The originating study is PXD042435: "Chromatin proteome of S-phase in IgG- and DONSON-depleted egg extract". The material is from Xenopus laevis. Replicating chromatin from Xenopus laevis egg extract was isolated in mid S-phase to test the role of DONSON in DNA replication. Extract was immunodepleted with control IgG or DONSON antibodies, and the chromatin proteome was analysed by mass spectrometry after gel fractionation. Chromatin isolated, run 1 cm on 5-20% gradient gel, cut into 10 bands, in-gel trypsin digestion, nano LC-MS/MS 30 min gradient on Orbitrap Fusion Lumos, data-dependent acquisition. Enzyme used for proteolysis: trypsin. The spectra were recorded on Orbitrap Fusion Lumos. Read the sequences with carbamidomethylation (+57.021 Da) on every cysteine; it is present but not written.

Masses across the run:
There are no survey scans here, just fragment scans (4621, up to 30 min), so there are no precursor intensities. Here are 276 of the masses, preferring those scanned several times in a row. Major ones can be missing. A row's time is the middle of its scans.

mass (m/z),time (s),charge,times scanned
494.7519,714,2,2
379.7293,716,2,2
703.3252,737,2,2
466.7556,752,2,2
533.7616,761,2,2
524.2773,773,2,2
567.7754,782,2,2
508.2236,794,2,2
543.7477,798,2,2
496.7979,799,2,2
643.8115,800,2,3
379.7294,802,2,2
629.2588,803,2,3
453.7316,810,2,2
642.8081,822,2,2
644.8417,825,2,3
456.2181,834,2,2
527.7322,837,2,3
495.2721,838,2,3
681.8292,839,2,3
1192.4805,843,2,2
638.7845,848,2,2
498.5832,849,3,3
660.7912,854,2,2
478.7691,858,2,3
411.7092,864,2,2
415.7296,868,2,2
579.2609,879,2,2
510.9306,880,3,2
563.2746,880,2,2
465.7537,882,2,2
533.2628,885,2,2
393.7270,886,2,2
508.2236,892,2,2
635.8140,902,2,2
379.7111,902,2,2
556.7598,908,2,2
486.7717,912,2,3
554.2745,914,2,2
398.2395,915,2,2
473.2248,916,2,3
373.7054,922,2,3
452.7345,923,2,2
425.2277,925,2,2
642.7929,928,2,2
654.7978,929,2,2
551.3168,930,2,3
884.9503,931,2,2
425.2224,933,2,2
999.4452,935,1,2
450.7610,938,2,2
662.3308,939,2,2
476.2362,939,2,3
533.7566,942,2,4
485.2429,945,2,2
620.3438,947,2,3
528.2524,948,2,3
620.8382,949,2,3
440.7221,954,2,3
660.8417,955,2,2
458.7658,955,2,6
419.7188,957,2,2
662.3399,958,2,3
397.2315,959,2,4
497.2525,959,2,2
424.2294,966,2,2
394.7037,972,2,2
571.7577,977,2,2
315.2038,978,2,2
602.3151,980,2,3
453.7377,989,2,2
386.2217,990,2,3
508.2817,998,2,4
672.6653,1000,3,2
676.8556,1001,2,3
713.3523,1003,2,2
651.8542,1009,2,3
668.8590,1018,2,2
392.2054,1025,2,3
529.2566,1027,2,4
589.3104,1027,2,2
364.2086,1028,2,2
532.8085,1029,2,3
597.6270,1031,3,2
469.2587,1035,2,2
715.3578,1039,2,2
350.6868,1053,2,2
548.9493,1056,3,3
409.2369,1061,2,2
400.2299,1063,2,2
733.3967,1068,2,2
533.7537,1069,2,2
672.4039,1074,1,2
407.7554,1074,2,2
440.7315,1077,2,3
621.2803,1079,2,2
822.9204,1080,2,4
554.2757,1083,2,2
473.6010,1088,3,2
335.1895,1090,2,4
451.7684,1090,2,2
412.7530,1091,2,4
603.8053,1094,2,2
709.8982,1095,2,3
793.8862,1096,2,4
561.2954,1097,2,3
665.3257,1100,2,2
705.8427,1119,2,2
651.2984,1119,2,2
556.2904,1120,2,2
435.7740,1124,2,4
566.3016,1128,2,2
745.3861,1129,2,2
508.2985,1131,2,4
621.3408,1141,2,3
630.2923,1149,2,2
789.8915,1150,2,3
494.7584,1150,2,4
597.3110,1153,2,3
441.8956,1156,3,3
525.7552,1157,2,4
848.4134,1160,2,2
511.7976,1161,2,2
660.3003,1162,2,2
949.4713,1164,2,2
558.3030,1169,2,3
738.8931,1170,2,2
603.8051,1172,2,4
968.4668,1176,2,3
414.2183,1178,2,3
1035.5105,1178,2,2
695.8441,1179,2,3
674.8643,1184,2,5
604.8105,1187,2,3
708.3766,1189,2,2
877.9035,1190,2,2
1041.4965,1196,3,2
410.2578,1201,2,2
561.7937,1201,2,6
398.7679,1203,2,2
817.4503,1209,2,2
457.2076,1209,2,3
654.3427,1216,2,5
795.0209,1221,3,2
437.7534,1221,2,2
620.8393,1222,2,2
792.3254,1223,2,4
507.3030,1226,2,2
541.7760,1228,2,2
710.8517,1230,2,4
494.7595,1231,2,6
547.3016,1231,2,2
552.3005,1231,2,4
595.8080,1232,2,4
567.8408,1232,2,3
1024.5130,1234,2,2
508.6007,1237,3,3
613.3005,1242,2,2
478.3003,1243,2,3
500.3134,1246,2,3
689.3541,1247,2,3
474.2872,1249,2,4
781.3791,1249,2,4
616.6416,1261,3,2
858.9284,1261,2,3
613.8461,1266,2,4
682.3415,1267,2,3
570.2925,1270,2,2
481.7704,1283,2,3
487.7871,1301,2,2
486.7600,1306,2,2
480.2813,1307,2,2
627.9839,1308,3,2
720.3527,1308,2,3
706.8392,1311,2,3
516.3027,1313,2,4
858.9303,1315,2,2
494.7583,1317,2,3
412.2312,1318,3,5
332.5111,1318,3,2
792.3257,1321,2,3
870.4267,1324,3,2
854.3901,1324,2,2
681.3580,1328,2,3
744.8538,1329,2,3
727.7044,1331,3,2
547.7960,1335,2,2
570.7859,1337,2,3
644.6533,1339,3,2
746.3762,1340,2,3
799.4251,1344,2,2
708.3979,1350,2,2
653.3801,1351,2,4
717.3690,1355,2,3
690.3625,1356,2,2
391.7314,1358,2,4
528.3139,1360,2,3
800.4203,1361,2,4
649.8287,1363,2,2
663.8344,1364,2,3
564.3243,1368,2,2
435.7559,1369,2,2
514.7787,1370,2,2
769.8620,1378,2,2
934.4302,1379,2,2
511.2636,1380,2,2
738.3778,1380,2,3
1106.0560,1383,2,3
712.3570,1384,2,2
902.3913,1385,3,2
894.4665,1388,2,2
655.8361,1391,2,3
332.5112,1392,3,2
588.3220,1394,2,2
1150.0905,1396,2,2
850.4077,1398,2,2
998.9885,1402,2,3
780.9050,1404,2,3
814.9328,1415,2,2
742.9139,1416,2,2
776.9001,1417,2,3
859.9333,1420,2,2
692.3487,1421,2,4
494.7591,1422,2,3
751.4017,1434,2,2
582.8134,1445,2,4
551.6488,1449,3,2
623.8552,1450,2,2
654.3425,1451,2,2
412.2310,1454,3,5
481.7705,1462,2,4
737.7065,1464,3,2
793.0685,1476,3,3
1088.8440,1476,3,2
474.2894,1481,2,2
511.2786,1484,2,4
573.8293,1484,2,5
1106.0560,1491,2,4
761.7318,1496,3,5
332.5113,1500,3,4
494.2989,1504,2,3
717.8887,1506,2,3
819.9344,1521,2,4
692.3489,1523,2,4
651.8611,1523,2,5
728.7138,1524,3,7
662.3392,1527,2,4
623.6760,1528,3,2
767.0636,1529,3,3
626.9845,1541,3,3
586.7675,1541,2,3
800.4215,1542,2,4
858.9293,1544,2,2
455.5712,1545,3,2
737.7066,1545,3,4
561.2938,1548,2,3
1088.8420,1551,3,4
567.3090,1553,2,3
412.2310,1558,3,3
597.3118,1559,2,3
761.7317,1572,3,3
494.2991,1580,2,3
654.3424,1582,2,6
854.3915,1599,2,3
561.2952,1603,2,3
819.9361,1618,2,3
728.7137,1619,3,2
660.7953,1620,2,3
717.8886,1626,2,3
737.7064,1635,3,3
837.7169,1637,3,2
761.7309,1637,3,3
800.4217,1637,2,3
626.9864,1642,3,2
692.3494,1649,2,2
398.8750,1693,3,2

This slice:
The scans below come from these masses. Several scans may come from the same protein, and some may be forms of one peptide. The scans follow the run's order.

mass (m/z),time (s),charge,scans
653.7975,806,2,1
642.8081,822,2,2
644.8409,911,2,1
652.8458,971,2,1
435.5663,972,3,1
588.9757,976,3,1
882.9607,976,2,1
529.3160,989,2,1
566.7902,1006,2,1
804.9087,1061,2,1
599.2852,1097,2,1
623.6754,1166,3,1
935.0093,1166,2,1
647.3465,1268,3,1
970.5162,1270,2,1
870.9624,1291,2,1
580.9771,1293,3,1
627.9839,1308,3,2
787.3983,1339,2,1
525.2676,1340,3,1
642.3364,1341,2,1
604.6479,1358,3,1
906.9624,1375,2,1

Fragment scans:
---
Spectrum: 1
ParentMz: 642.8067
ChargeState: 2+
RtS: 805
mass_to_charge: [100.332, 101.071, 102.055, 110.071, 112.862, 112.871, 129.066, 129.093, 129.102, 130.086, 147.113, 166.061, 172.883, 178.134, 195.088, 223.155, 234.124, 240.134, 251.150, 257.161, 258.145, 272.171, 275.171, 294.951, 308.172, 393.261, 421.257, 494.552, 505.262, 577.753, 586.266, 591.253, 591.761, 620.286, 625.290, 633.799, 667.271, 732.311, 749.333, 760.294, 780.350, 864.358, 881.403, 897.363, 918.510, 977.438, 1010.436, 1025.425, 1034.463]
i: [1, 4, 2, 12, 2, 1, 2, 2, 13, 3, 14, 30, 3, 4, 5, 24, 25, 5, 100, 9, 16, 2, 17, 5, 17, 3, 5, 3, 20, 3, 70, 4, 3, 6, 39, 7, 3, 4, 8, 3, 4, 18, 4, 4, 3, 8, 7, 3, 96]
Candidate sequences:
1. LHGIDEDTEQK (0.99)
Protein: DNA replication licensing factor mcm4-B (mcm4-b, P30664) (or a close relative)
Labelled peaks: 101.071 (imm(Q)); 102.055 (imm(E)); 110.071 (imm(H)); 129.102 (y1-H2O); 130.086 (y1-NH3); 147.113 (y1); 195.088 (HG internal); 223.155 (a2); 251.150 (b2); 257.161 (y2-H2O); 258.145 (y2-NH3); 275.171 (y2); 308.172 (b3); 393.261 (a4); 421.257 (b4); 505.262 (y4); 577.753 (y10-NH3²⁺); 586.266 (y10²⁺); 620.286 (y5); 633.799 (prec-H2O²⁺); 732.311 (y6-NH3); 749.333 (y6); 780.350 (b7); 864.358 (y7); 881.403 (b8); 977.438 (y8); 1010.436 (b9); 1034.463 (y9)

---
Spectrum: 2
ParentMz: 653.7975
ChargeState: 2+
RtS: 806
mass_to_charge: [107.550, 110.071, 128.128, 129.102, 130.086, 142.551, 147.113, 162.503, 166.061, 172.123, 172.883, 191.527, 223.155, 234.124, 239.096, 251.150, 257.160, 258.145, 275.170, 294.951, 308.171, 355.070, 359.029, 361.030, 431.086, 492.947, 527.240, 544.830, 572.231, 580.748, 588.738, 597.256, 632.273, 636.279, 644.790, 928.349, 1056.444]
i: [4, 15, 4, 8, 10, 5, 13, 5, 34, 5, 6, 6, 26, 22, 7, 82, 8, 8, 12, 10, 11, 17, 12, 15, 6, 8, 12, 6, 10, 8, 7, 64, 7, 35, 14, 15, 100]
Against scan 1, the neutral mass is about 21.98 Da heavier. Recurring here: scan 1's b2, b3, y1 and y2. Moved by the same mass, divided by the ion's charge: that scan's y4 to 527.240, y9 to 1056.444, y10²⁺ to 597.256.
Candidate sequences:
1. LHGIDEDTEQK with a sodium ion in place of a proton (+21.982 Da); the site is not settled (0.90)
Protein: DNA replication licensing factor mcm4-B (mcm4-b, P30664) (or a close relative)
Labelled peaks: 110.071 (imm(H)); 129.102 (y1-H2O); 130.086 (y1-NH3); 147.113 (y1); 223.155 (a2); 251.150 (b2); 257.160 (y2-H2O); 258.145 (y2-NH3); 275.170 (y2); 308.171 (b3); 527.240 (y4); 572.231 (b10-NH3²⁺); 580.748 (b10²⁺); 588.738 (y10-NH3²⁺); 597.256 (y10²⁺); 644.790 (prec-H2O²⁺); 1056.444 (y9)

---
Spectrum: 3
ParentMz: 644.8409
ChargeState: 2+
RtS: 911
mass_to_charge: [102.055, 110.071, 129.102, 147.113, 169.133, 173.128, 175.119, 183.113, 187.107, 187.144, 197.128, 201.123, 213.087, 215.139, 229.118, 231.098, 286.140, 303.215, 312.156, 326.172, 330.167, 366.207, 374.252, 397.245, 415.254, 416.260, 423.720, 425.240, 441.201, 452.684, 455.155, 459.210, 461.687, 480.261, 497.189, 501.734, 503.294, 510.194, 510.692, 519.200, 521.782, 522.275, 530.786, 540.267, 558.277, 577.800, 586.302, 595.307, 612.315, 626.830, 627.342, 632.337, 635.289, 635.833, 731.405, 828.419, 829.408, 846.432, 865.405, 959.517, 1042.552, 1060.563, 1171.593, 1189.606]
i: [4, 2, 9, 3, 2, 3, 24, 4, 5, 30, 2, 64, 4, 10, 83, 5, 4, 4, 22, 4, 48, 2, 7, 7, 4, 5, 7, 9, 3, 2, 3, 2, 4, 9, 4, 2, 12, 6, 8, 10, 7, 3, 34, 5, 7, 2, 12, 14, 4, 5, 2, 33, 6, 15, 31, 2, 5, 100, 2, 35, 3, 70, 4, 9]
Candidate sequences:
1. VETIDVEEAKR (0.99)
Protein: DNA replication licensing factor mcm4-B (mcm4-b, P30664) (or a close relative)
Labelled peaks: 102.055 (imm(E)); 175.119 (y1); 187.144 (TI-CO internal); 197.128 (TI-H2O internal); 201.123 (a2); 213.087 (ET-H2O internal); 215.139 (TI internal); 229.118 (b2); 231.098 (ET internal); 303.215 (y2); 312.156 (b3-H2O); 330.167 (b3); 366.207 (y6²⁺); 374.252 (y3); 423.720 (y7²⁺); 425.240 (b4-H2O); 459.210 (ETID internal); 480.261 (y8²⁺); 503.294 (y4); 521.782 (y9-H2O²⁺); 522.275 (y9-NH3²⁺); 530.786 (y9²⁺); 540.267 (b5-H2O); 558.277 (b5); 586.302 (y10-H2O²⁺); 595.307 (y10²⁺); 632.337 (y5); 635.833 (prec-H2O²⁺); 731.405 (y6); 828.419 (y7-H2O); 829.408 (y7-NH3); 846.432 (y7); 959.517 (y8); 1042.552 (y9-H2O); 1060.563 (y9); 1171.593 (y10-H2O); 1189.606 (y10)

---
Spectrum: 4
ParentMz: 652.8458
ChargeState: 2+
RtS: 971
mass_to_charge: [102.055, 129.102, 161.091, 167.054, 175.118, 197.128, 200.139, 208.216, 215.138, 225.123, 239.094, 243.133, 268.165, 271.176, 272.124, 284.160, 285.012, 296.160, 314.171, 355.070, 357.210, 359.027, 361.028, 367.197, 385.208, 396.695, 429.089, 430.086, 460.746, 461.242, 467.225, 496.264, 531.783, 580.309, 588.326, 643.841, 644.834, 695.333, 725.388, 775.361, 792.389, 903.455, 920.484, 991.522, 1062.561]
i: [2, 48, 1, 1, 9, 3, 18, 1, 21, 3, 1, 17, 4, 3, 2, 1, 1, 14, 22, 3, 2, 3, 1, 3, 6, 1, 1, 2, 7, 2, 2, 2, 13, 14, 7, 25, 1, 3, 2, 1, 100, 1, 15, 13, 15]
Candidate sequences:
1. ELAAKPDIYER (0.99)
Protein: DNA replication licensing factor mcm4-B (mcm4-b, P30664) (or a close relative)
Labelled peaks: 102.055 (a1); 175.118 (y1); 200.139 (AK internal); 215.138 (a2); 225.123 (b2-H2O); 243.133 (b2); 271.176 (AAK internal); 296.160 (b3-H2O); 314.171 (b3); 357.210 (a4); 367.197 (b4-H2O); 385.208 (b4); 396.695 (y6²⁺); 460.746 (y7²⁺); 467.225 (y3); 496.264 (y8²⁺); 531.783 (y9²⁺); 580.309 (y4); 588.326 (y10²⁺); 643.841 (prec-H2O²⁺); 695.333 (y5); 725.388 (b7); 775.361 (y6-NH3); 792.389 (y6); 903.455 (y7-NH3); 920.484 (y7); 991.522 (y8); 1062.561 (y9)

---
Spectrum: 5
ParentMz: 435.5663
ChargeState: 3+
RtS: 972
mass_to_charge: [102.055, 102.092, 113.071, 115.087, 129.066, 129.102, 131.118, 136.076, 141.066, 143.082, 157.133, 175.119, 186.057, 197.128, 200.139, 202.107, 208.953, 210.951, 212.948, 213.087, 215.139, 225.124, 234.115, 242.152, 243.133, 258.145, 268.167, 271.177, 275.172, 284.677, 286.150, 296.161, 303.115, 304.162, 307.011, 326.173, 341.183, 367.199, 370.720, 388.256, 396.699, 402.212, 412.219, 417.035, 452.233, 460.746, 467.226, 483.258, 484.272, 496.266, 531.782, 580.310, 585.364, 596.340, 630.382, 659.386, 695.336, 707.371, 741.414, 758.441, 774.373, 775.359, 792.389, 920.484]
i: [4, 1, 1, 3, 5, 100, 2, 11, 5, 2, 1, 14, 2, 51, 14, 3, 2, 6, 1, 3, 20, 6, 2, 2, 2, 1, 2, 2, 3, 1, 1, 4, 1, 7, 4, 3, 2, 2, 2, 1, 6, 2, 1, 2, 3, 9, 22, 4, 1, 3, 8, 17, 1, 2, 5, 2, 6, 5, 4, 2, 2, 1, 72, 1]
Same neutral mass as scan 4, at another charge and at about the same time. The peaks in common include that scan's y4, y5, y6, y6²⁺, y7, y7²⁺, y8²⁺ and y9²⁺.
Candidate sequences:
1. ELAAKPDIYER (0.99)
Protein: DNA replication licensing factor mcm4-B (mcm4-b, P30664) (or a close relative)
Labelled peaks: 102.055 (a1); 115.087 (AA-CO internal); 136.076 (imm(Y)); 143.082 (AA internal); 175.119 (y1); 200.139 (AK internal); 213.087 (PD internal); 215.139 (a2); 225.124 (b2-H2O); 234.115 (y3²⁺); 243.133 (b2); 271.177 (AAK internal); 286.150 (y2-H2O); 296.161 (b3-H2O); 304.162 (y2); 326.173 (PDI internal); 341.183 (KPD internal); 367.199 (b4-H2O); 396.699 (y6²⁺); 412.219 (AKPD internal); 452.233 (y7-NH3²⁺); 460.746 (y7²⁺); 467.226 (y3); 496.266 (y8²⁺); 531.782 (y9²⁺); 580.310 (y4); 695.336 (y5); 707.371 (b7-H2O); 774.373 (y6-H2O); 775.359 (y6-NH3); 792.389 (y6); 920.484 (y7)

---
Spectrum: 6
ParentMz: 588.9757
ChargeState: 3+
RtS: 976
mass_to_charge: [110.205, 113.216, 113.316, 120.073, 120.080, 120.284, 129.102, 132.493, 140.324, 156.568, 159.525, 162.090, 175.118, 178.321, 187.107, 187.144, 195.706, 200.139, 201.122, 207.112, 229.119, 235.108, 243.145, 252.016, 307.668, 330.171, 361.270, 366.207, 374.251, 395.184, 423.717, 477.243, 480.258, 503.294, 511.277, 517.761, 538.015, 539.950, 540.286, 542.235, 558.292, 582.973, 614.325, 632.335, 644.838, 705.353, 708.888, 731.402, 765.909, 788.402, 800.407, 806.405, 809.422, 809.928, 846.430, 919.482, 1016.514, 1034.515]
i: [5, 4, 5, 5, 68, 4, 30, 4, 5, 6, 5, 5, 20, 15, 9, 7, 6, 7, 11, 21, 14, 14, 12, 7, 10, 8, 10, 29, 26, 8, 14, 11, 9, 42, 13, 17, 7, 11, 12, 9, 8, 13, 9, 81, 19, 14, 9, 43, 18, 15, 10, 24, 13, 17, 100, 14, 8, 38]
Compared with scan 3, this peptide measures about 476.24 Da heavier. Recurring here: that scan's y3, y4, y5, y6, y6²⁺, y7, y7²⁺ and y8²⁺. Moved by the same mass: that scan's b2 to 705.353 (b6 here), b3 to 806.405 (b7 here), b5 to 1034.515 (b9 here).
Candidate sequences:
1. FSNKVETIDVEEAKR (0.99)
Protein: DNA replication licensing factor mcm4-B (mcm4-b, P30664)
Labelled peaks: 120.080 (imm(F)); 175.118 (y1); 200.139 (AK internal); 201.122 (VE-CO internal); 207.112 (a2); 229.119 (VE internal); 235.108 (b2); 243.145 (y4-H2O²⁺); 307.668 (y5-H2O²⁺); 366.207 (y6²⁺); 374.251 (y3); 423.717 (y7²⁺); 477.243 (b4); 480.258 (y8²⁺); 503.294 (y4); 517.761 (b9²⁺); 539.950 (y14³⁺); 540.286 (y14³⁺+i); 558.292 (b10-H2O²⁺); 582.973 (prec-H2O³⁺); 614.325 (y5-H2O); 632.335 (y5); 644.838 (y11²⁺); 705.353 (b6); 708.888 (y12²⁺); 731.402 (y6); 765.909 (y13²⁺); 788.402 (b7-H2O); 800.407 (y14-H2O²⁺); 806.405 (b7); 809.422 (y14²⁺); 809.928 (y14²⁺+i); 846.430 (y7); 919.482 (b8); 1016.514 (b9-H2O); 1034.515 (b9)

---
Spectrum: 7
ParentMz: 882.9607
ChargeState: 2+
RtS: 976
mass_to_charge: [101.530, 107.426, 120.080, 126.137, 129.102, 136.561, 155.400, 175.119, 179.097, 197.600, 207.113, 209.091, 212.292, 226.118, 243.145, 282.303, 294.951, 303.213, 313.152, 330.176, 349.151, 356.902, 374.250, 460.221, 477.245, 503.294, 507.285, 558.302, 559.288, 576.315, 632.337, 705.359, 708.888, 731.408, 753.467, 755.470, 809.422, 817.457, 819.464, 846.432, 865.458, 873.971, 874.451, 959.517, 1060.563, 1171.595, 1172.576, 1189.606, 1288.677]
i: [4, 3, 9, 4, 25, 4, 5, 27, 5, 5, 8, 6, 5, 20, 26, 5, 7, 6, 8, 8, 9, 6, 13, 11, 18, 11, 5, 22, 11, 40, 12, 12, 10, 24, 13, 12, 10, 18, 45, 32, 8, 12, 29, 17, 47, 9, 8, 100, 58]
The same neutral mass as scan 6, at another charge and at about the same time. Recurring here: that scan's y1, y3, y4, y5, y6, y7, y12²⁺ and y14²⁺.
Candidate sequences:
1. FSNKVETIDVEEAKR (0.99)
Protein: DNA replication licensing factor mcm4-B (mcm4-b, P30664)
Labelled peaks: 120.080 (imm(F)); 175.119 (y1); 207.113 (a2); 243.145 (NK internal); 303.213 (y2); 330.176 (SNK internal); 349.151 (b3); 374.250 (y3); 460.221 (b4-NH3); 477.245 (b4); 503.294 (y4); 558.302 (b5-H2O); 559.288 (b5-NH3); 576.315 (b5); 632.337 (y5); 705.359 (b6); 708.888 (y12²⁺); 731.408 (y6); 809.422 (y14²⁺); 846.432 (y7); 874.451 (prec-NH3²⁺); 959.517 (y8); 1060.563 (y9); 1171.595 (y10-H2O); 1172.576 (y10-NH3); 1189.606 (y10); 1288.677 (y11)

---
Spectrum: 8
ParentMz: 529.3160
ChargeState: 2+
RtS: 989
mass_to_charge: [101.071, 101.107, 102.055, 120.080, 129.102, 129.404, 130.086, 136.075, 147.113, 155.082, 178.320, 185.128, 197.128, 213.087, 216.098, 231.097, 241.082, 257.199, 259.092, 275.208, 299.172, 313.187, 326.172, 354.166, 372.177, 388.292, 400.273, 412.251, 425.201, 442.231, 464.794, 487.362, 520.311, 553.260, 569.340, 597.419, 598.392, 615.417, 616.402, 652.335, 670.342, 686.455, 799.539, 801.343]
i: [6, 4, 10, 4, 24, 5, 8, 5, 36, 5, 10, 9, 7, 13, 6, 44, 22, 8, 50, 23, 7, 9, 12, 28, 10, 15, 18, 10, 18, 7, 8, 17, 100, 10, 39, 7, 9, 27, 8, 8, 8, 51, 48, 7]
Candidate sequences:
1. EELAQVLKK (0.99)
Protein: DNA replication licensing factor mcm4-B (mcm4-b, P30664) (or a close relative)
Labelled peaks: 101.071 (imm(Q)); 101.107 (imm(K)); 102.055 (a1); 129.102 (y1-H2O); 130.086 (y1-NH3); 147.113 (y1); 185.128 (LA internal); 231.097 (a2); 241.082 (b2-H2O); 257.199 (y2-H2O); 259.092 (b2); 275.208 (y2); 299.172 (AQV internal); 313.187 (LAQ internal); 354.166 (b3-H2O); 372.177 (b3); 388.292 (y3); 400.273 (y7²⁺); 425.201 (b4-H2O); 442.231 (ELAQ internal); 464.794 (y8²⁺); 487.362 (y4); 520.311 (prec-H2O²⁺); 553.260 (b5-H2O); 598.392 (y5-NH3); 615.417 (y5); 652.335 (b6-H2O); 670.342 (b6); 686.455 (y6); 799.539 (y7)

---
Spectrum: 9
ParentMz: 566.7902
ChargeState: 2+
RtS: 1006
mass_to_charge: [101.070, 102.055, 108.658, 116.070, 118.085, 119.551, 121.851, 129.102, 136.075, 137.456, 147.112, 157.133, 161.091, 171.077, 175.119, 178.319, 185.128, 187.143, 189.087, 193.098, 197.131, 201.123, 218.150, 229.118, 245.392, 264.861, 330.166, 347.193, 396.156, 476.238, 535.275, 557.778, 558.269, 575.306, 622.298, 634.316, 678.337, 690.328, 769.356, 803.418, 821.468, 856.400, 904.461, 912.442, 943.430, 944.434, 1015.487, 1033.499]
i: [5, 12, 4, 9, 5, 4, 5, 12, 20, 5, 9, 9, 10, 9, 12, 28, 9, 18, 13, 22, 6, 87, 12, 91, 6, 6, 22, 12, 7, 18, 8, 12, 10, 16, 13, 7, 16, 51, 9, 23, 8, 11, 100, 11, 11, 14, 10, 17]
Compared with scan 3, this peptide measures about 156.10 Da lighter. Recurring here: that scan's b2, b3 and b5. Moved by the same mass: that scan's y2 to 147.112 (y1 here), y3 to 218.150 (y2 here), y4 to 347.193 (y3 here), y5 to 476.238 (y4 here), y6 to 575.306 (y5 here).
Candidate sequences:
1. VETIDVEEAK (0.99)
Protein: DNA replication licensing factor mcm4-B (mcm4-b, P30664) (or a close relative)
Labelled peaks: 102.055 (imm(E)); 129.102 (y1-H2O); 147.112 (y1); 201.123 (a2); 218.150 (y2); 229.118 (b2); 330.166 (b3); 347.193 (y3); 476.238 (y4); 557.778 (prec-H2O²⁺); 558.269 (b5); 575.306 (y5); 690.328 (y6); 803.418 (y7); 904.461 (y8); 1015.487 (y9-H2O); 1033.499 (y9)

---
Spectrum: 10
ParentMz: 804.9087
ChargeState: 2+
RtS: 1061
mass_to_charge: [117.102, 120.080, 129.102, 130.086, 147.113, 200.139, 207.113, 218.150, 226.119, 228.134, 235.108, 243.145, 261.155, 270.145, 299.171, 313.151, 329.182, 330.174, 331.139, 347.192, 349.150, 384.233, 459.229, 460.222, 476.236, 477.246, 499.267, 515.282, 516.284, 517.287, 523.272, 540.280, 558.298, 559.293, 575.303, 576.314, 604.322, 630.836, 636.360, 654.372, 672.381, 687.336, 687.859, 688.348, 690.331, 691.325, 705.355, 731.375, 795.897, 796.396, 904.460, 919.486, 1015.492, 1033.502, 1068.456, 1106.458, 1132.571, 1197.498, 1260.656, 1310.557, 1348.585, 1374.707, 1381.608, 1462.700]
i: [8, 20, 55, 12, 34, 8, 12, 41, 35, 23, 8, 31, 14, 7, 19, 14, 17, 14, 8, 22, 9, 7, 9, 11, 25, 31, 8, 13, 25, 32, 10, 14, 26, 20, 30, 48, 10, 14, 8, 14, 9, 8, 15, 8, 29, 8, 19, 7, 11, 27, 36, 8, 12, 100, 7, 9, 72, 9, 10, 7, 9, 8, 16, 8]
Against scan 6, this peptide measures about 156.10 Da lighter. Shared peaks include scan 6's b2, b4, b6 and b8. Moved by the same mass: that scan's y3 to 218.150 (y2 here), y4 to 347.192 (y3 here), y5 to 476.236 (y4 here), y6 to 575.303 (y5 here), y7 to 690.331 (y6 here).
Candidate sequences:
1. FSNKVETIDVEEAK (0.99)
Protein: DNA replication licensing factor mcm4-B (mcm4-b, P30664)
Labelled peaks: 120.080 (imm(F)); 129.102 (y1-H2O); 130.086 (y1-NH3); 147.113 (y1); 200.139 (y2-H2O); 207.113 (a2); 218.150 (y2); 235.108 (b2); 243.145 (NK internal); 329.182 (y3-H2O); 330.174 (SNK internal); 331.139 (b3-H2O); 347.192 (y3); 349.150 (b3); 460.222 (b4-NH3); 476.236 (y4); 477.246 (b4); 558.298 (b5-H2O); 575.303 (y5); 576.314 (b5); 630.836 (y11²⁺); 687.859 (y12²⁺); 690.331 (y6); 705.355 (b6); 731.375 (y13²⁺); 795.897 (prec-H2O²⁺); 796.396 (prec-NH3²⁺); 904.460 (y8); 919.486 (b8); 1015.492 (y9-H2O); 1033.502 (y9); 1132.571 (y10); 1260.656 (y11); 1374.707 (y12); 1462.700 (b13)

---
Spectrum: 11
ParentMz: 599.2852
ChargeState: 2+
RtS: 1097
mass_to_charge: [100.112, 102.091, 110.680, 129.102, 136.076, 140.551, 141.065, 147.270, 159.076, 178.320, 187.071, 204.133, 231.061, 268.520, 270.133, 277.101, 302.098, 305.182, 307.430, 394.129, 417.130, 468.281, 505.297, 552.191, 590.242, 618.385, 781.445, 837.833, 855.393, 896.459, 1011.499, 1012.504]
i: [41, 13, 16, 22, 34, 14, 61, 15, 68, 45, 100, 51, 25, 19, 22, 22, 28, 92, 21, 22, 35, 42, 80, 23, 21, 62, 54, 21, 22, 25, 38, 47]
Candidate sequences:
1. ADDDYLTVTGK (0.99)
Protein: DNA replication licensing factor mcm4-B (mcm4-b, P30664)
Labelled peaks: 129.102 (y1-H2O); 136.076 (imm(Y)); 159.076 (a2); 187.071 (b2); 204.133 (y2); 231.061 (DD internal); 302.098 (b3); 305.182 (y3); 417.130 (b4); 505.297 (y5); 618.385 (y6); 781.445 (y7); 1011.499 (y9); 1012.504 (y9+i)

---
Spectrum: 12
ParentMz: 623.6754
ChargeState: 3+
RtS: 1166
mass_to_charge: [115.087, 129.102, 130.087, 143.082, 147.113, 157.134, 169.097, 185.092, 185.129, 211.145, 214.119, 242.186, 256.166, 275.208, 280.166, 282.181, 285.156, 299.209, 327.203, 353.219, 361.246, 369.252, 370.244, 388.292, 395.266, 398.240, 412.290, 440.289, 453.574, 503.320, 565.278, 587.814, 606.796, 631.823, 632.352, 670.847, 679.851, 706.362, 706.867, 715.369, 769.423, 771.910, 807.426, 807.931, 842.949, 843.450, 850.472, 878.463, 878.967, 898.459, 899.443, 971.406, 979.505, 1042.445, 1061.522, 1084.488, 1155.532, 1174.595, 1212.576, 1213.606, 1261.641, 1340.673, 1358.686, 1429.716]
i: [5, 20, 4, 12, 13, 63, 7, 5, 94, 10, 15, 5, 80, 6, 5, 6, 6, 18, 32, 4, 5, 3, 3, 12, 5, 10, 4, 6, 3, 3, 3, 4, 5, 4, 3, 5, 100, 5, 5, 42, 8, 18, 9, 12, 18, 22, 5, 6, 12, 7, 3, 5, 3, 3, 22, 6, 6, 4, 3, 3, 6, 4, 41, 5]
Candidate sequences:
1. LAAALAPSIYEHEDIKK (0.99)
Protein: DNA replication licensing factor mcm4-B (mcm4-b, P30664) (or a close relative)
Labelled peaks: 115.087 (AA-CO internal); 129.102 (y1-H2O); 130.087 (y1-NH3); 143.082 (AA internal); 147.113 (y1); 157.134 (a2); 169.097 (AP internal); 185.092 (PS internal); 185.129 (b2); 214.119 (AAA internal); 242.186 (IK internal); 256.166 (b3); 275.208 (y2); 282.181 (LAP internal); 299.209 (a4); 327.203 (b4); 353.219 (ALAP internal); 388.292 (y3); 412.290 (a5); 440.289 (b5); 503.320 (y4); 587.814 (y9²⁺); 670.847 (y11-H2O²⁺); 679.851 (y11²⁺); 706.362 (y12-H2O²⁺); 706.867 (y12-H2O²⁺+i); 715.369 (y12²⁺); 769.423 (y6); 771.910 (y13²⁺); 807.426 (y14²⁺); 807.931 (y14²⁺+i); 842.949 (y15²⁺); 843.450 (y15²⁺+i); 878.463 (y16²⁺); 878.967 (y16²⁺+i); 898.459 (y7); 1061.522 (y8); 1174.595 (y9); 1261.641 (y10); 1340.673 (y11-H2O); 1358.686 (y11); 1429.716 (y12)

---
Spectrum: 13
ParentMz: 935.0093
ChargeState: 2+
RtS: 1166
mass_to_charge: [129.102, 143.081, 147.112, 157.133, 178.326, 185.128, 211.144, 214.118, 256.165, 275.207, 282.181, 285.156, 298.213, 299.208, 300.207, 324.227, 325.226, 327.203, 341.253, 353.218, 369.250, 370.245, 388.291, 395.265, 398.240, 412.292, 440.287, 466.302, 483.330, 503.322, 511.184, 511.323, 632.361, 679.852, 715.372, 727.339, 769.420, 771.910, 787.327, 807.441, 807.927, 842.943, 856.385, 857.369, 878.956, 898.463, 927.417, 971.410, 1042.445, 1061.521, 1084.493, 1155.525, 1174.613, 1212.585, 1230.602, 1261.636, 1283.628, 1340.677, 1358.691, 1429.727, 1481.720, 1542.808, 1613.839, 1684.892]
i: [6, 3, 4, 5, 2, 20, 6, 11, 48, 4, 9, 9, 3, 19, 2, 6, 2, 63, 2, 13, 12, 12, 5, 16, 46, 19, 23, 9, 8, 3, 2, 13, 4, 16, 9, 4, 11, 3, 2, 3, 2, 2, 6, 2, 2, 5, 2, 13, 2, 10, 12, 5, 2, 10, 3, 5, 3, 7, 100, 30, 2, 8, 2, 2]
Same neutral mass as scan 12, in a different charge state and at about the same time. Shared peaks include scan 12's y9, y10, y11, y11²⁺, y12, y12²⁺, y13²⁺ and y15²⁺.
Candidate sequences:
1. LAAALAPSIYEHEDIKK (0.99)
Protein: DNA replication licensing factor mcm4-B (mcm4-b, P30664) (or a close relative)
Labelled peaks: 129.102 (y1-H2O); 143.081 (AA internal); 147.112 (y1); 157.133 (a2); 185.128 (b2); 214.118 (AAA internal); 256.165 (b3); 275.207 (y2); 282.181 (LAP internal); 299.208 (a4); 327.203 (b4); 353.218 (ALAP internal); 388.291 (y3); 412.292 (a5); 440.287 (b5); 483.330 (a6); 503.322 (y4); 511.323 (b6); 632.361 (y5); 679.852 (y11²⁺); 715.372 (y12²⁺); 727.339 (PSIYEH internal); 769.420 (y6); 771.910 (y13²⁺); 842.943 (y15²⁺); 898.463 (y7); 1061.521 (y8); 1174.613 (y9); 1261.636 (y10); 1340.677 (y11-H2O); 1358.691 (y11); 1429.727 (y12); 1481.720 (b14); 1542.808 (y13); 1613.839 (y14); 1684.892 (y15)

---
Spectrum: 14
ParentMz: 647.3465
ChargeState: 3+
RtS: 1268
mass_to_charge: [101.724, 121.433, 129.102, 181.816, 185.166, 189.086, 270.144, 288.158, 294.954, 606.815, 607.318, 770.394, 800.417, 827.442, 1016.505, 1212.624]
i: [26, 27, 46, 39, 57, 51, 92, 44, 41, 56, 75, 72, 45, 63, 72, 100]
Candidate sequences:
1. TSVLAAANPVESQWNPKK (0.90)
Protein: DNA replication licensing factor mcm4-B (mcm4-b, P30664) (or a close relative)
Labelled peaks: 129.102 (y1-H2O); 189.086 (b2); 270.144 (b3-H2O); 606.815 (y10²⁺); 607.318 (y10²⁺+i); 770.394 (y14²⁺); 1016.505 (y8); 1212.624 (y10)

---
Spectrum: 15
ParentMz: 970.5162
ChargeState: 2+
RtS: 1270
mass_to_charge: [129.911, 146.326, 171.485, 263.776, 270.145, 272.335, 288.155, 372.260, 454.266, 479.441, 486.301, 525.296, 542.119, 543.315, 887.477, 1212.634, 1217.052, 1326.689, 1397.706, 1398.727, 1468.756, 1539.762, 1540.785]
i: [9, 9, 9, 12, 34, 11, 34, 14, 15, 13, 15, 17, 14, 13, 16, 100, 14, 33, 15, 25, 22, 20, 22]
Candidate sequences:
1. TSVLAAANPVESQWNPKK (0.99)
Protein: DNA replication licensing factor mcm4-B (mcm4-b, P30664) (or a close relative)
Labelled peaks: 270.145 (b3-H2O); 288.155 (b3); 372.260 (y3); 454.266 (b5-H2O); 486.301 (y4); 525.296 (b6-H2O); 543.315 (b6); 887.477 (y7); 1212.634 (y10); 1326.689 (y11); 1397.706 (y12); 1468.756 (y13); 1539.762 (y14)

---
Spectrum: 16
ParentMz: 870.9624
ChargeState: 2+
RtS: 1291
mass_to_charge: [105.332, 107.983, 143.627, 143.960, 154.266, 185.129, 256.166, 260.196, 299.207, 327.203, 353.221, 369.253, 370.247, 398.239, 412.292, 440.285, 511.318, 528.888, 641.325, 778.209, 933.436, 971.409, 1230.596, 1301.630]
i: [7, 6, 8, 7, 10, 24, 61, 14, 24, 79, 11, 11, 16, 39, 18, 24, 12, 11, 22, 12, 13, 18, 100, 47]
Compared with scan 13, this peptide measures about 128.09 Da lighter. The peaks in common include scan 13's b2, b3, b4, b5 and b6. Moved by the same mass: that scan's y3 to 260.196 (y2 here), y6 to 641.325 (y5 here), y8 to 933.436 (y7 here), y11 to 1230.596 (y10 here), y12 to 1301.630 (y11 here).
Candidate sequences:
1. LAAALAPSIYEHEDIK (0.99)
Protein: DNA replication licensing factor mcm4-B (mcm4-b, P30664) (or a close relative)
Labelled peaks: 185.129 (b2); 256.166 (b3); 260.196 (y2); 299.207 (a4); 327.203 (b4); 353.221 (ALAP internal); 412.292 (a5); 440.285 (b5); 511.318 (b6); 641.325 (y5); 933.436 (y7); 1230.596 (y10); 1301.630 (y11)

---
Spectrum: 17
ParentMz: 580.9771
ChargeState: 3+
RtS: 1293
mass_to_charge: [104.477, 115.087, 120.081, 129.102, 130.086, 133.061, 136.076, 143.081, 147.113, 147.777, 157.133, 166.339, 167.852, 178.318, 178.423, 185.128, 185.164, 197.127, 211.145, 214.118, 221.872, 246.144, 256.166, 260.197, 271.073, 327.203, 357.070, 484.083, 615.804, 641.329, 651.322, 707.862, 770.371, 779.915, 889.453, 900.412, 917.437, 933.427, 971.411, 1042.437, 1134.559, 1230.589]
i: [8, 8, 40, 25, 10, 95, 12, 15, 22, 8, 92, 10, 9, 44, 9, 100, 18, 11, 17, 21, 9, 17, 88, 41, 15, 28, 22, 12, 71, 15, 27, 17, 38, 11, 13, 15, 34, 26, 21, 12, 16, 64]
The same neutral mass as scan 16, at another charge and at about the same time. Shared peaks include scan 16's b2, b3, b4, y2, y5, y7 and y10.
Candidate sequences:
1. LAAALAPSIYEHEDIK (0.99)
Protein: DNA replication licensing factor mcm4-B (mcm4-b, P30664) (or a close relative)
Labelled peaks: 115.087 (AA-CO internal); 129.102 (y1-H2O); 130.086 (y1-NH3); 136.076 (imm(Y)); 143.081 (AA internal); 147.113 (y1); 157.133 (a2); 185.128 (b2); 214.118 (AAA internal); 256.166 (b3); 260.197 (y2); 327.203 (b4); 615.804 (y10²⁺); 641.329 (y5); 651.322 (y11²⁺); 707.862 (y12²⁺); 770.371 (y6); 933.427 (y7); 1230.589 (y10)

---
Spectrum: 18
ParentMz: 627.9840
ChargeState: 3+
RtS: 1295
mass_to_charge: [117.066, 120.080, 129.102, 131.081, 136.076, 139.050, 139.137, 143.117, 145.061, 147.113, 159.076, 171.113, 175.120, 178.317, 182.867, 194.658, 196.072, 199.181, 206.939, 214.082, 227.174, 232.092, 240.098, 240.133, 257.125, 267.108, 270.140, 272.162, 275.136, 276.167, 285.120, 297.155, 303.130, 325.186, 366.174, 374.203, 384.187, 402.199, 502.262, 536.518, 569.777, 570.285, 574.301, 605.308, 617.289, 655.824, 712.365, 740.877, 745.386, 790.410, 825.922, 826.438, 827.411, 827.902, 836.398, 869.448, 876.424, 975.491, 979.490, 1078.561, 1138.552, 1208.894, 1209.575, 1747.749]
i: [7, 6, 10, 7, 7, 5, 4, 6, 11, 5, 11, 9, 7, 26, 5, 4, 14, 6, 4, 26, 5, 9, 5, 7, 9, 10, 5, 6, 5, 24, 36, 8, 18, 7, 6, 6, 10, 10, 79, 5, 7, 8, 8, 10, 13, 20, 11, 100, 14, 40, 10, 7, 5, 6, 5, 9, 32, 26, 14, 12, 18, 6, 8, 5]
Candidate sequences:
1. GSSAVGLTAYVMKDPETR (0.99)
Protein: DNA replication licensing factor mcm4-B (mcm4-b, P30664) (or a close relative)
Labelled peaks: 117.066 (a2); 131.081 (SA-CO internal); 136.076 (imm(Y)); 143.117 (AV-CO internal); 145.061 (b2); 159.076 (SA internal); 171.113 (AV internal); 175.120 (y1); 214.082 (b3-H2O); 232.092 (b3); 272.162 (GLT internal); 275.136 (a4); 276.167 (y2); 285.120 (b4-H2O); 303.130 (b4); 374.203 (a5); 384.187 (b5-H2O); 402.199 (b5); 502.262 (y4); 569.777 (y9²⁺); 605.308 (y10²⁺); 617.289 (y5); 655.824 (y11²⁺); 712.365 (y12²⁺); 740.877 (y13²⁺); 745.386 (y6); 790.410 (y14²⁺); 825.922 (y15²⁺); 869.448 (y16²⁺); 876.424 (y7); 975.491 (y8); 1138.552 (y9)

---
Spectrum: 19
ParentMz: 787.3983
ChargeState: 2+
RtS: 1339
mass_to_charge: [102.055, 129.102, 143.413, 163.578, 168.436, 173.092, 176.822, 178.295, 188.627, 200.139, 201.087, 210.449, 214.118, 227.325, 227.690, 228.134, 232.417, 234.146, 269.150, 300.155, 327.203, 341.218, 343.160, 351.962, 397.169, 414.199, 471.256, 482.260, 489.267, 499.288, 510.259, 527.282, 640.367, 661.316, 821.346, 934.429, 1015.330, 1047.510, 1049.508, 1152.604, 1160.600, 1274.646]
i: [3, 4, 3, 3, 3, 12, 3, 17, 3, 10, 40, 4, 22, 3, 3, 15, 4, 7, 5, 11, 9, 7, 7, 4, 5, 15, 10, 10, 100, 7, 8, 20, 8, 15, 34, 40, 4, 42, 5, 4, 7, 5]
Candidate sequences:
1. AEVNILLCGDPGTSK (0.99)
Protein: DNA replication licensing factor mcm4-B (mcm4-b, P30664) (or a close relative)
Labelled peaks: 102.055 (imm(E)); 129.102 (y1-H2O); 173.092 (a2); 200.139 (NI-CO internal); 201.087 (b2); 214.118 (VN internal); 228.134 (NI internal); 234.146 (y2); 300.155 (b3); 327.203 (VNI internal); 341.218 (NIL internal); 343.160 (EVN internal); 397.169 (b4-NH3); 414.199 (b4); 471.256 (y5-H2O); 489.267 (y5); 499.288 (a5); 510.259 (b5-NH3); 527.282 (b5); 640.367 (b6); 661.316 (y7); 821.346 (y8); 934.429 (y9); 1047.510 (y10); 1160.600 (y11); 1274.646 (y12)

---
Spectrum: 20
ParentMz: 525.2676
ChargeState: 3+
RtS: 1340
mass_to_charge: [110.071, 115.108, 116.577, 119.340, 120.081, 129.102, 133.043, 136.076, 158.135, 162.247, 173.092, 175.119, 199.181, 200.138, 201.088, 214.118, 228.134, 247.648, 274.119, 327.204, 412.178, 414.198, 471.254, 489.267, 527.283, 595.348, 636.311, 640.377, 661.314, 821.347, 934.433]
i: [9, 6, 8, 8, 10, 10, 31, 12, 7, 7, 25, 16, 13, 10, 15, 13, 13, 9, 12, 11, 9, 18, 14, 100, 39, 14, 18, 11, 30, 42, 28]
Same neutral mass as scan 19, in a different charge state and at about the same time. Recurring here: scan 19's b2, b4, b5, y5, y7, y8 and y9.
Candidate sequences:
1. AEVNILLCGDPGTSK (0.99)
Protein: DNA replication licensing factor mcm4-B (mcm4-b, P30664) (or a close relative)
Labelled peaks: 129.102 (y1-H2O); 133.043 (imm(C(cam))); 173.092 (a2); 200.138 (NI-CO internal); 201.088 (b2); 214.118 (VN internal); 228.134 (NI internal); 327.204 (VNI internal); 414.198 (b4); 471.254 (y5-H2O); 489.267 (y5); 527.283 (b5); 661.314 (y7); 821.347 (y8); 934.433 (y9)

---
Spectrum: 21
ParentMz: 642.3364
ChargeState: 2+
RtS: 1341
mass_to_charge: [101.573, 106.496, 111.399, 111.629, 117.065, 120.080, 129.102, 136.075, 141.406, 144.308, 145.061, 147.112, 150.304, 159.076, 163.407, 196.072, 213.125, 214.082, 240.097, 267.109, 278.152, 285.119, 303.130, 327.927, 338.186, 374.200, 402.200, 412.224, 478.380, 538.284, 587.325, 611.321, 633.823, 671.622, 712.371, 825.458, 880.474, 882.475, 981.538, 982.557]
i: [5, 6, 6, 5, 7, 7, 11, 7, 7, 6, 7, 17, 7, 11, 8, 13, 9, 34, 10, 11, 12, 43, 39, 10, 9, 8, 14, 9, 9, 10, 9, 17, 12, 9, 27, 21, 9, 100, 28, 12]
Relative to scan 18, the neutral mass is about 598.27 Da lighter. Shared peaks include scan 18's b2, b4 and b5. Shifted by that mass: that scan's y6 to 147.112 (y1 here), y7 to 278.152 (y2 here).
Candidate sequences:
1. GSSAVGLTAYVMK (0.99)
Protein: DNA replication licensing factor mcm4-B (mcm4-b, P30664) (or a close relative)
Labelled peaks: 117.065 (a2); 129.102 (y1-H2O); 136.075 (imm(Y)); 145.061 (b2); 147.112 (y1); 159.076 (SA internal); 214.082 (b3-H2O); 278.152 (y2); 285.119 (b4-H2O); 303.130 (b4); 402.200 (b5); 611.321 (y5); 633.823 (prec-NH3²⁺); 712.371 (y6); 825.458 (y7); 882.475 (y8); 981.538 (y9)

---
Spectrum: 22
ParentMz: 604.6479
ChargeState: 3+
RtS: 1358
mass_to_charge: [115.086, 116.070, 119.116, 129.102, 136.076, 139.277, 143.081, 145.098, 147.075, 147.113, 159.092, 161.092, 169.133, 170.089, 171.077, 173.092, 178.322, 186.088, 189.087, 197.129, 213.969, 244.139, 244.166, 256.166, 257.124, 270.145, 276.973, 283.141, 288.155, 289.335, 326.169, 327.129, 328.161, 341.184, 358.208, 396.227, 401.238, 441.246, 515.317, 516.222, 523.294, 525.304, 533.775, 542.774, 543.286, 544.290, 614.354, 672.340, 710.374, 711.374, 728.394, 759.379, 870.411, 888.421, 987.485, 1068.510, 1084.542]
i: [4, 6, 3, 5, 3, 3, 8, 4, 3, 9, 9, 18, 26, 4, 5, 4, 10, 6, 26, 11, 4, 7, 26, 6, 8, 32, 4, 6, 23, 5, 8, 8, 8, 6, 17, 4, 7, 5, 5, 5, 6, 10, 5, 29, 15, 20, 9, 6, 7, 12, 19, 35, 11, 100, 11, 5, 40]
Compared with scan 14, the neutral mass is about 128.10 Da lighter. Recurring here: that scan's b2. Shifted by that mass, divided by the ion's charge: scan 14's y8 to 888.421 (y7 here), y10 to 1084.542 (y9 here), y10²⁺ to 542.774 (y9²⁺ here).
Candidate sequences:
1. TSVLAAANPVESQWNPK (0.99)
Protein: DNA replication licensing factor mcm4-B (mcm4-b, P30664) (or a close relative)
Labelled peaks: 115.086 (AA-CO internal); 129.102 (y1-H2O); 143.081 (AA internal); 147.113 (y1); 159.092 (imm(W)); 161.092 (a2); 169.133 (PV-CO internal); 171.077 (b2-H2O); 186.088 (AN internal); 189.087 (b2); 197.129 (PV internal); 244.166 (y2); 256.166 (LAA internal); 257.124 (AAN internal); 270.145 (b3-H2O); 283.141 (ANP internal); 288.155 (b3); 326.169 (PVE internal); 328.161 (y5-NH3²⁺); 341.184 (y3-NH3); 358.208 (y3); 401.238 (b4); 516.222 (SQWN internal); 525.304 (b6-H2O); 533.775 (y9-H2O²⁺); 542.774 (y9²⁺); 544.290 (y4); 614.354 (b7); 672.340 (y5); 711.374 (b8-NH3); 728.394 (b8); 759.379 (y6); 870.411 (y7-H2O); 888.421 (y7); 987.485 (y8); 1084.542 (y9)

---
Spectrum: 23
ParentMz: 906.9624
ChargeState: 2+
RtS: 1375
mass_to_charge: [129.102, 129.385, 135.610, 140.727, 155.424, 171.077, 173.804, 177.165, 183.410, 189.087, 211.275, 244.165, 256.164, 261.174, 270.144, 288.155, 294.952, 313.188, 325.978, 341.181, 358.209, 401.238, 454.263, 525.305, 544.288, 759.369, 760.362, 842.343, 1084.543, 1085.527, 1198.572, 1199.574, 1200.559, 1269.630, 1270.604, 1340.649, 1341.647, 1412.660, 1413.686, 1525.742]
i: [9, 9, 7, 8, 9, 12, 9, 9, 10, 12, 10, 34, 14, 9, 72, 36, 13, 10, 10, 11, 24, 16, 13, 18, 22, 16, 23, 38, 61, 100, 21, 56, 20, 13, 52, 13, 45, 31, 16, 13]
Compared with scan 22, this peptide measures about 0.99 Da heavier. Recurring here: scan 22's b2, b3, b4, y2, y3 and y4. Shifted by that mass: scan 22's y6 to 760.362, y9 to 1085.527.
Candidate sequences:
1. TSVLAAANPVESQ(deam)WNPK (0.70)
2. TSVLAAAN(deam)PVESQWNPK (0.25)
Protein: DNA replication licensing factor mcm4-B (mcm4-b, P30664) (or a close relative)
Labelled peaks (best match): 129.102 (y1-H2O); 171.077 (b2-H2O); 189.087 (b2); 244.165 (y2); 256.164 (LAA internal); 270.144 (b3-H2O); 288.155 (b3); 341.181 (y3-NH3); 358.209 (y3); 401.238 (b4); 454.263 (b5-H2O); 525.305 (b6-H2O); 544.288 (y4); 760.362 (y6); 1085.527 (y9); 1199.574 (y10); 1269.630 (b13); 1270.604 (y11); 1341.647 (y12)

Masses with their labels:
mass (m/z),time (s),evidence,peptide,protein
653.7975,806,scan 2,LHGIDEDTEQK + a sodium ion in place of a proton (+21.982 Da) (site open),mcm4-b (or a close relative)
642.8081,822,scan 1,LHGIDEDTEQK,mcm4-b (or a close relative)
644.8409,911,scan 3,VETIDVEEAKR,mcm4-b (or a close relative)
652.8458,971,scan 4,ELAAKPDIYER,mcm4-b (or a close relative)
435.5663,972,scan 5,ELAAKPDIYER,mcm4-b (or a close relative)
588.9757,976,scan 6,FSNKVETIDVEEAKR,mcm4-b
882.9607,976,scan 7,FSNKVETIDVEEAKR,mcm4-b
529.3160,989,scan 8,EELAQVLKK,mcm4-b (or a close relative)
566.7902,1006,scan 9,VETIDVEEAK,mcm4-b (or a close relative)
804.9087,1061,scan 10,FSNKVETIDVEEAK,mcm4-b
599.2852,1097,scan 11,ADDDYLTVTGK,mcm4-b
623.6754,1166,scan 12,LAAALAPSIYEHEDIKK,mcm4-b (or a close relative)
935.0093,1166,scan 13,LAAALAPSIYEHEDIKK,mcm4-b (or a close relative)
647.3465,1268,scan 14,TSVLAAANPVESQWNPKK,mcm4-b (or a close relative)
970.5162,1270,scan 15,TSVLAAANPVESQWNPKK,mcm4-b (or a close relative)
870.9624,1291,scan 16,LAAALAPSIYEHEDIK,mcm4-b (or a close relative)
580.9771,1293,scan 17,LAAALAPSIYEHEDIK,mcm4-b (or a close relative)
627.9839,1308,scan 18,GSSAVGLTAYVMKDPETR,mcm4-b (or a close relative)
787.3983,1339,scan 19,AEVNILLCGDPGTSK,mcm4-b (or a close relative)
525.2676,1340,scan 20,AEVNILLCGDPGTSK,mcm4-b (or a close relative)
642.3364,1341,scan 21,GSSAVGLTAYVMK,mcm4-b (or a close relative)
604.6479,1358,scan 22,TSVLAAANPVESQWNPK,mcm4-b (or a close relative)
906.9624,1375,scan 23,TSVLAAANPVESQ(deam)WNPK (site uncertain),mcm4-b (or a close relative)

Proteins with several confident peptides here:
- Scans 1, 2, 3, 4, 5, 6, 7, 8, 9, 10, 11, 12, 13, 14, 15, 16, 17, 18, 19, 20, 21, 22 and 23: 15 peptides of DNA replication licensing factor mcm4-B (mcm4-b, P30664). These scans cover residues 429-439, 451-478, 502-516, 537-554, 611-628, 749-763, 799-807 and 848-858 of its 863 residues. 12 of the peptides could also come from a close relative.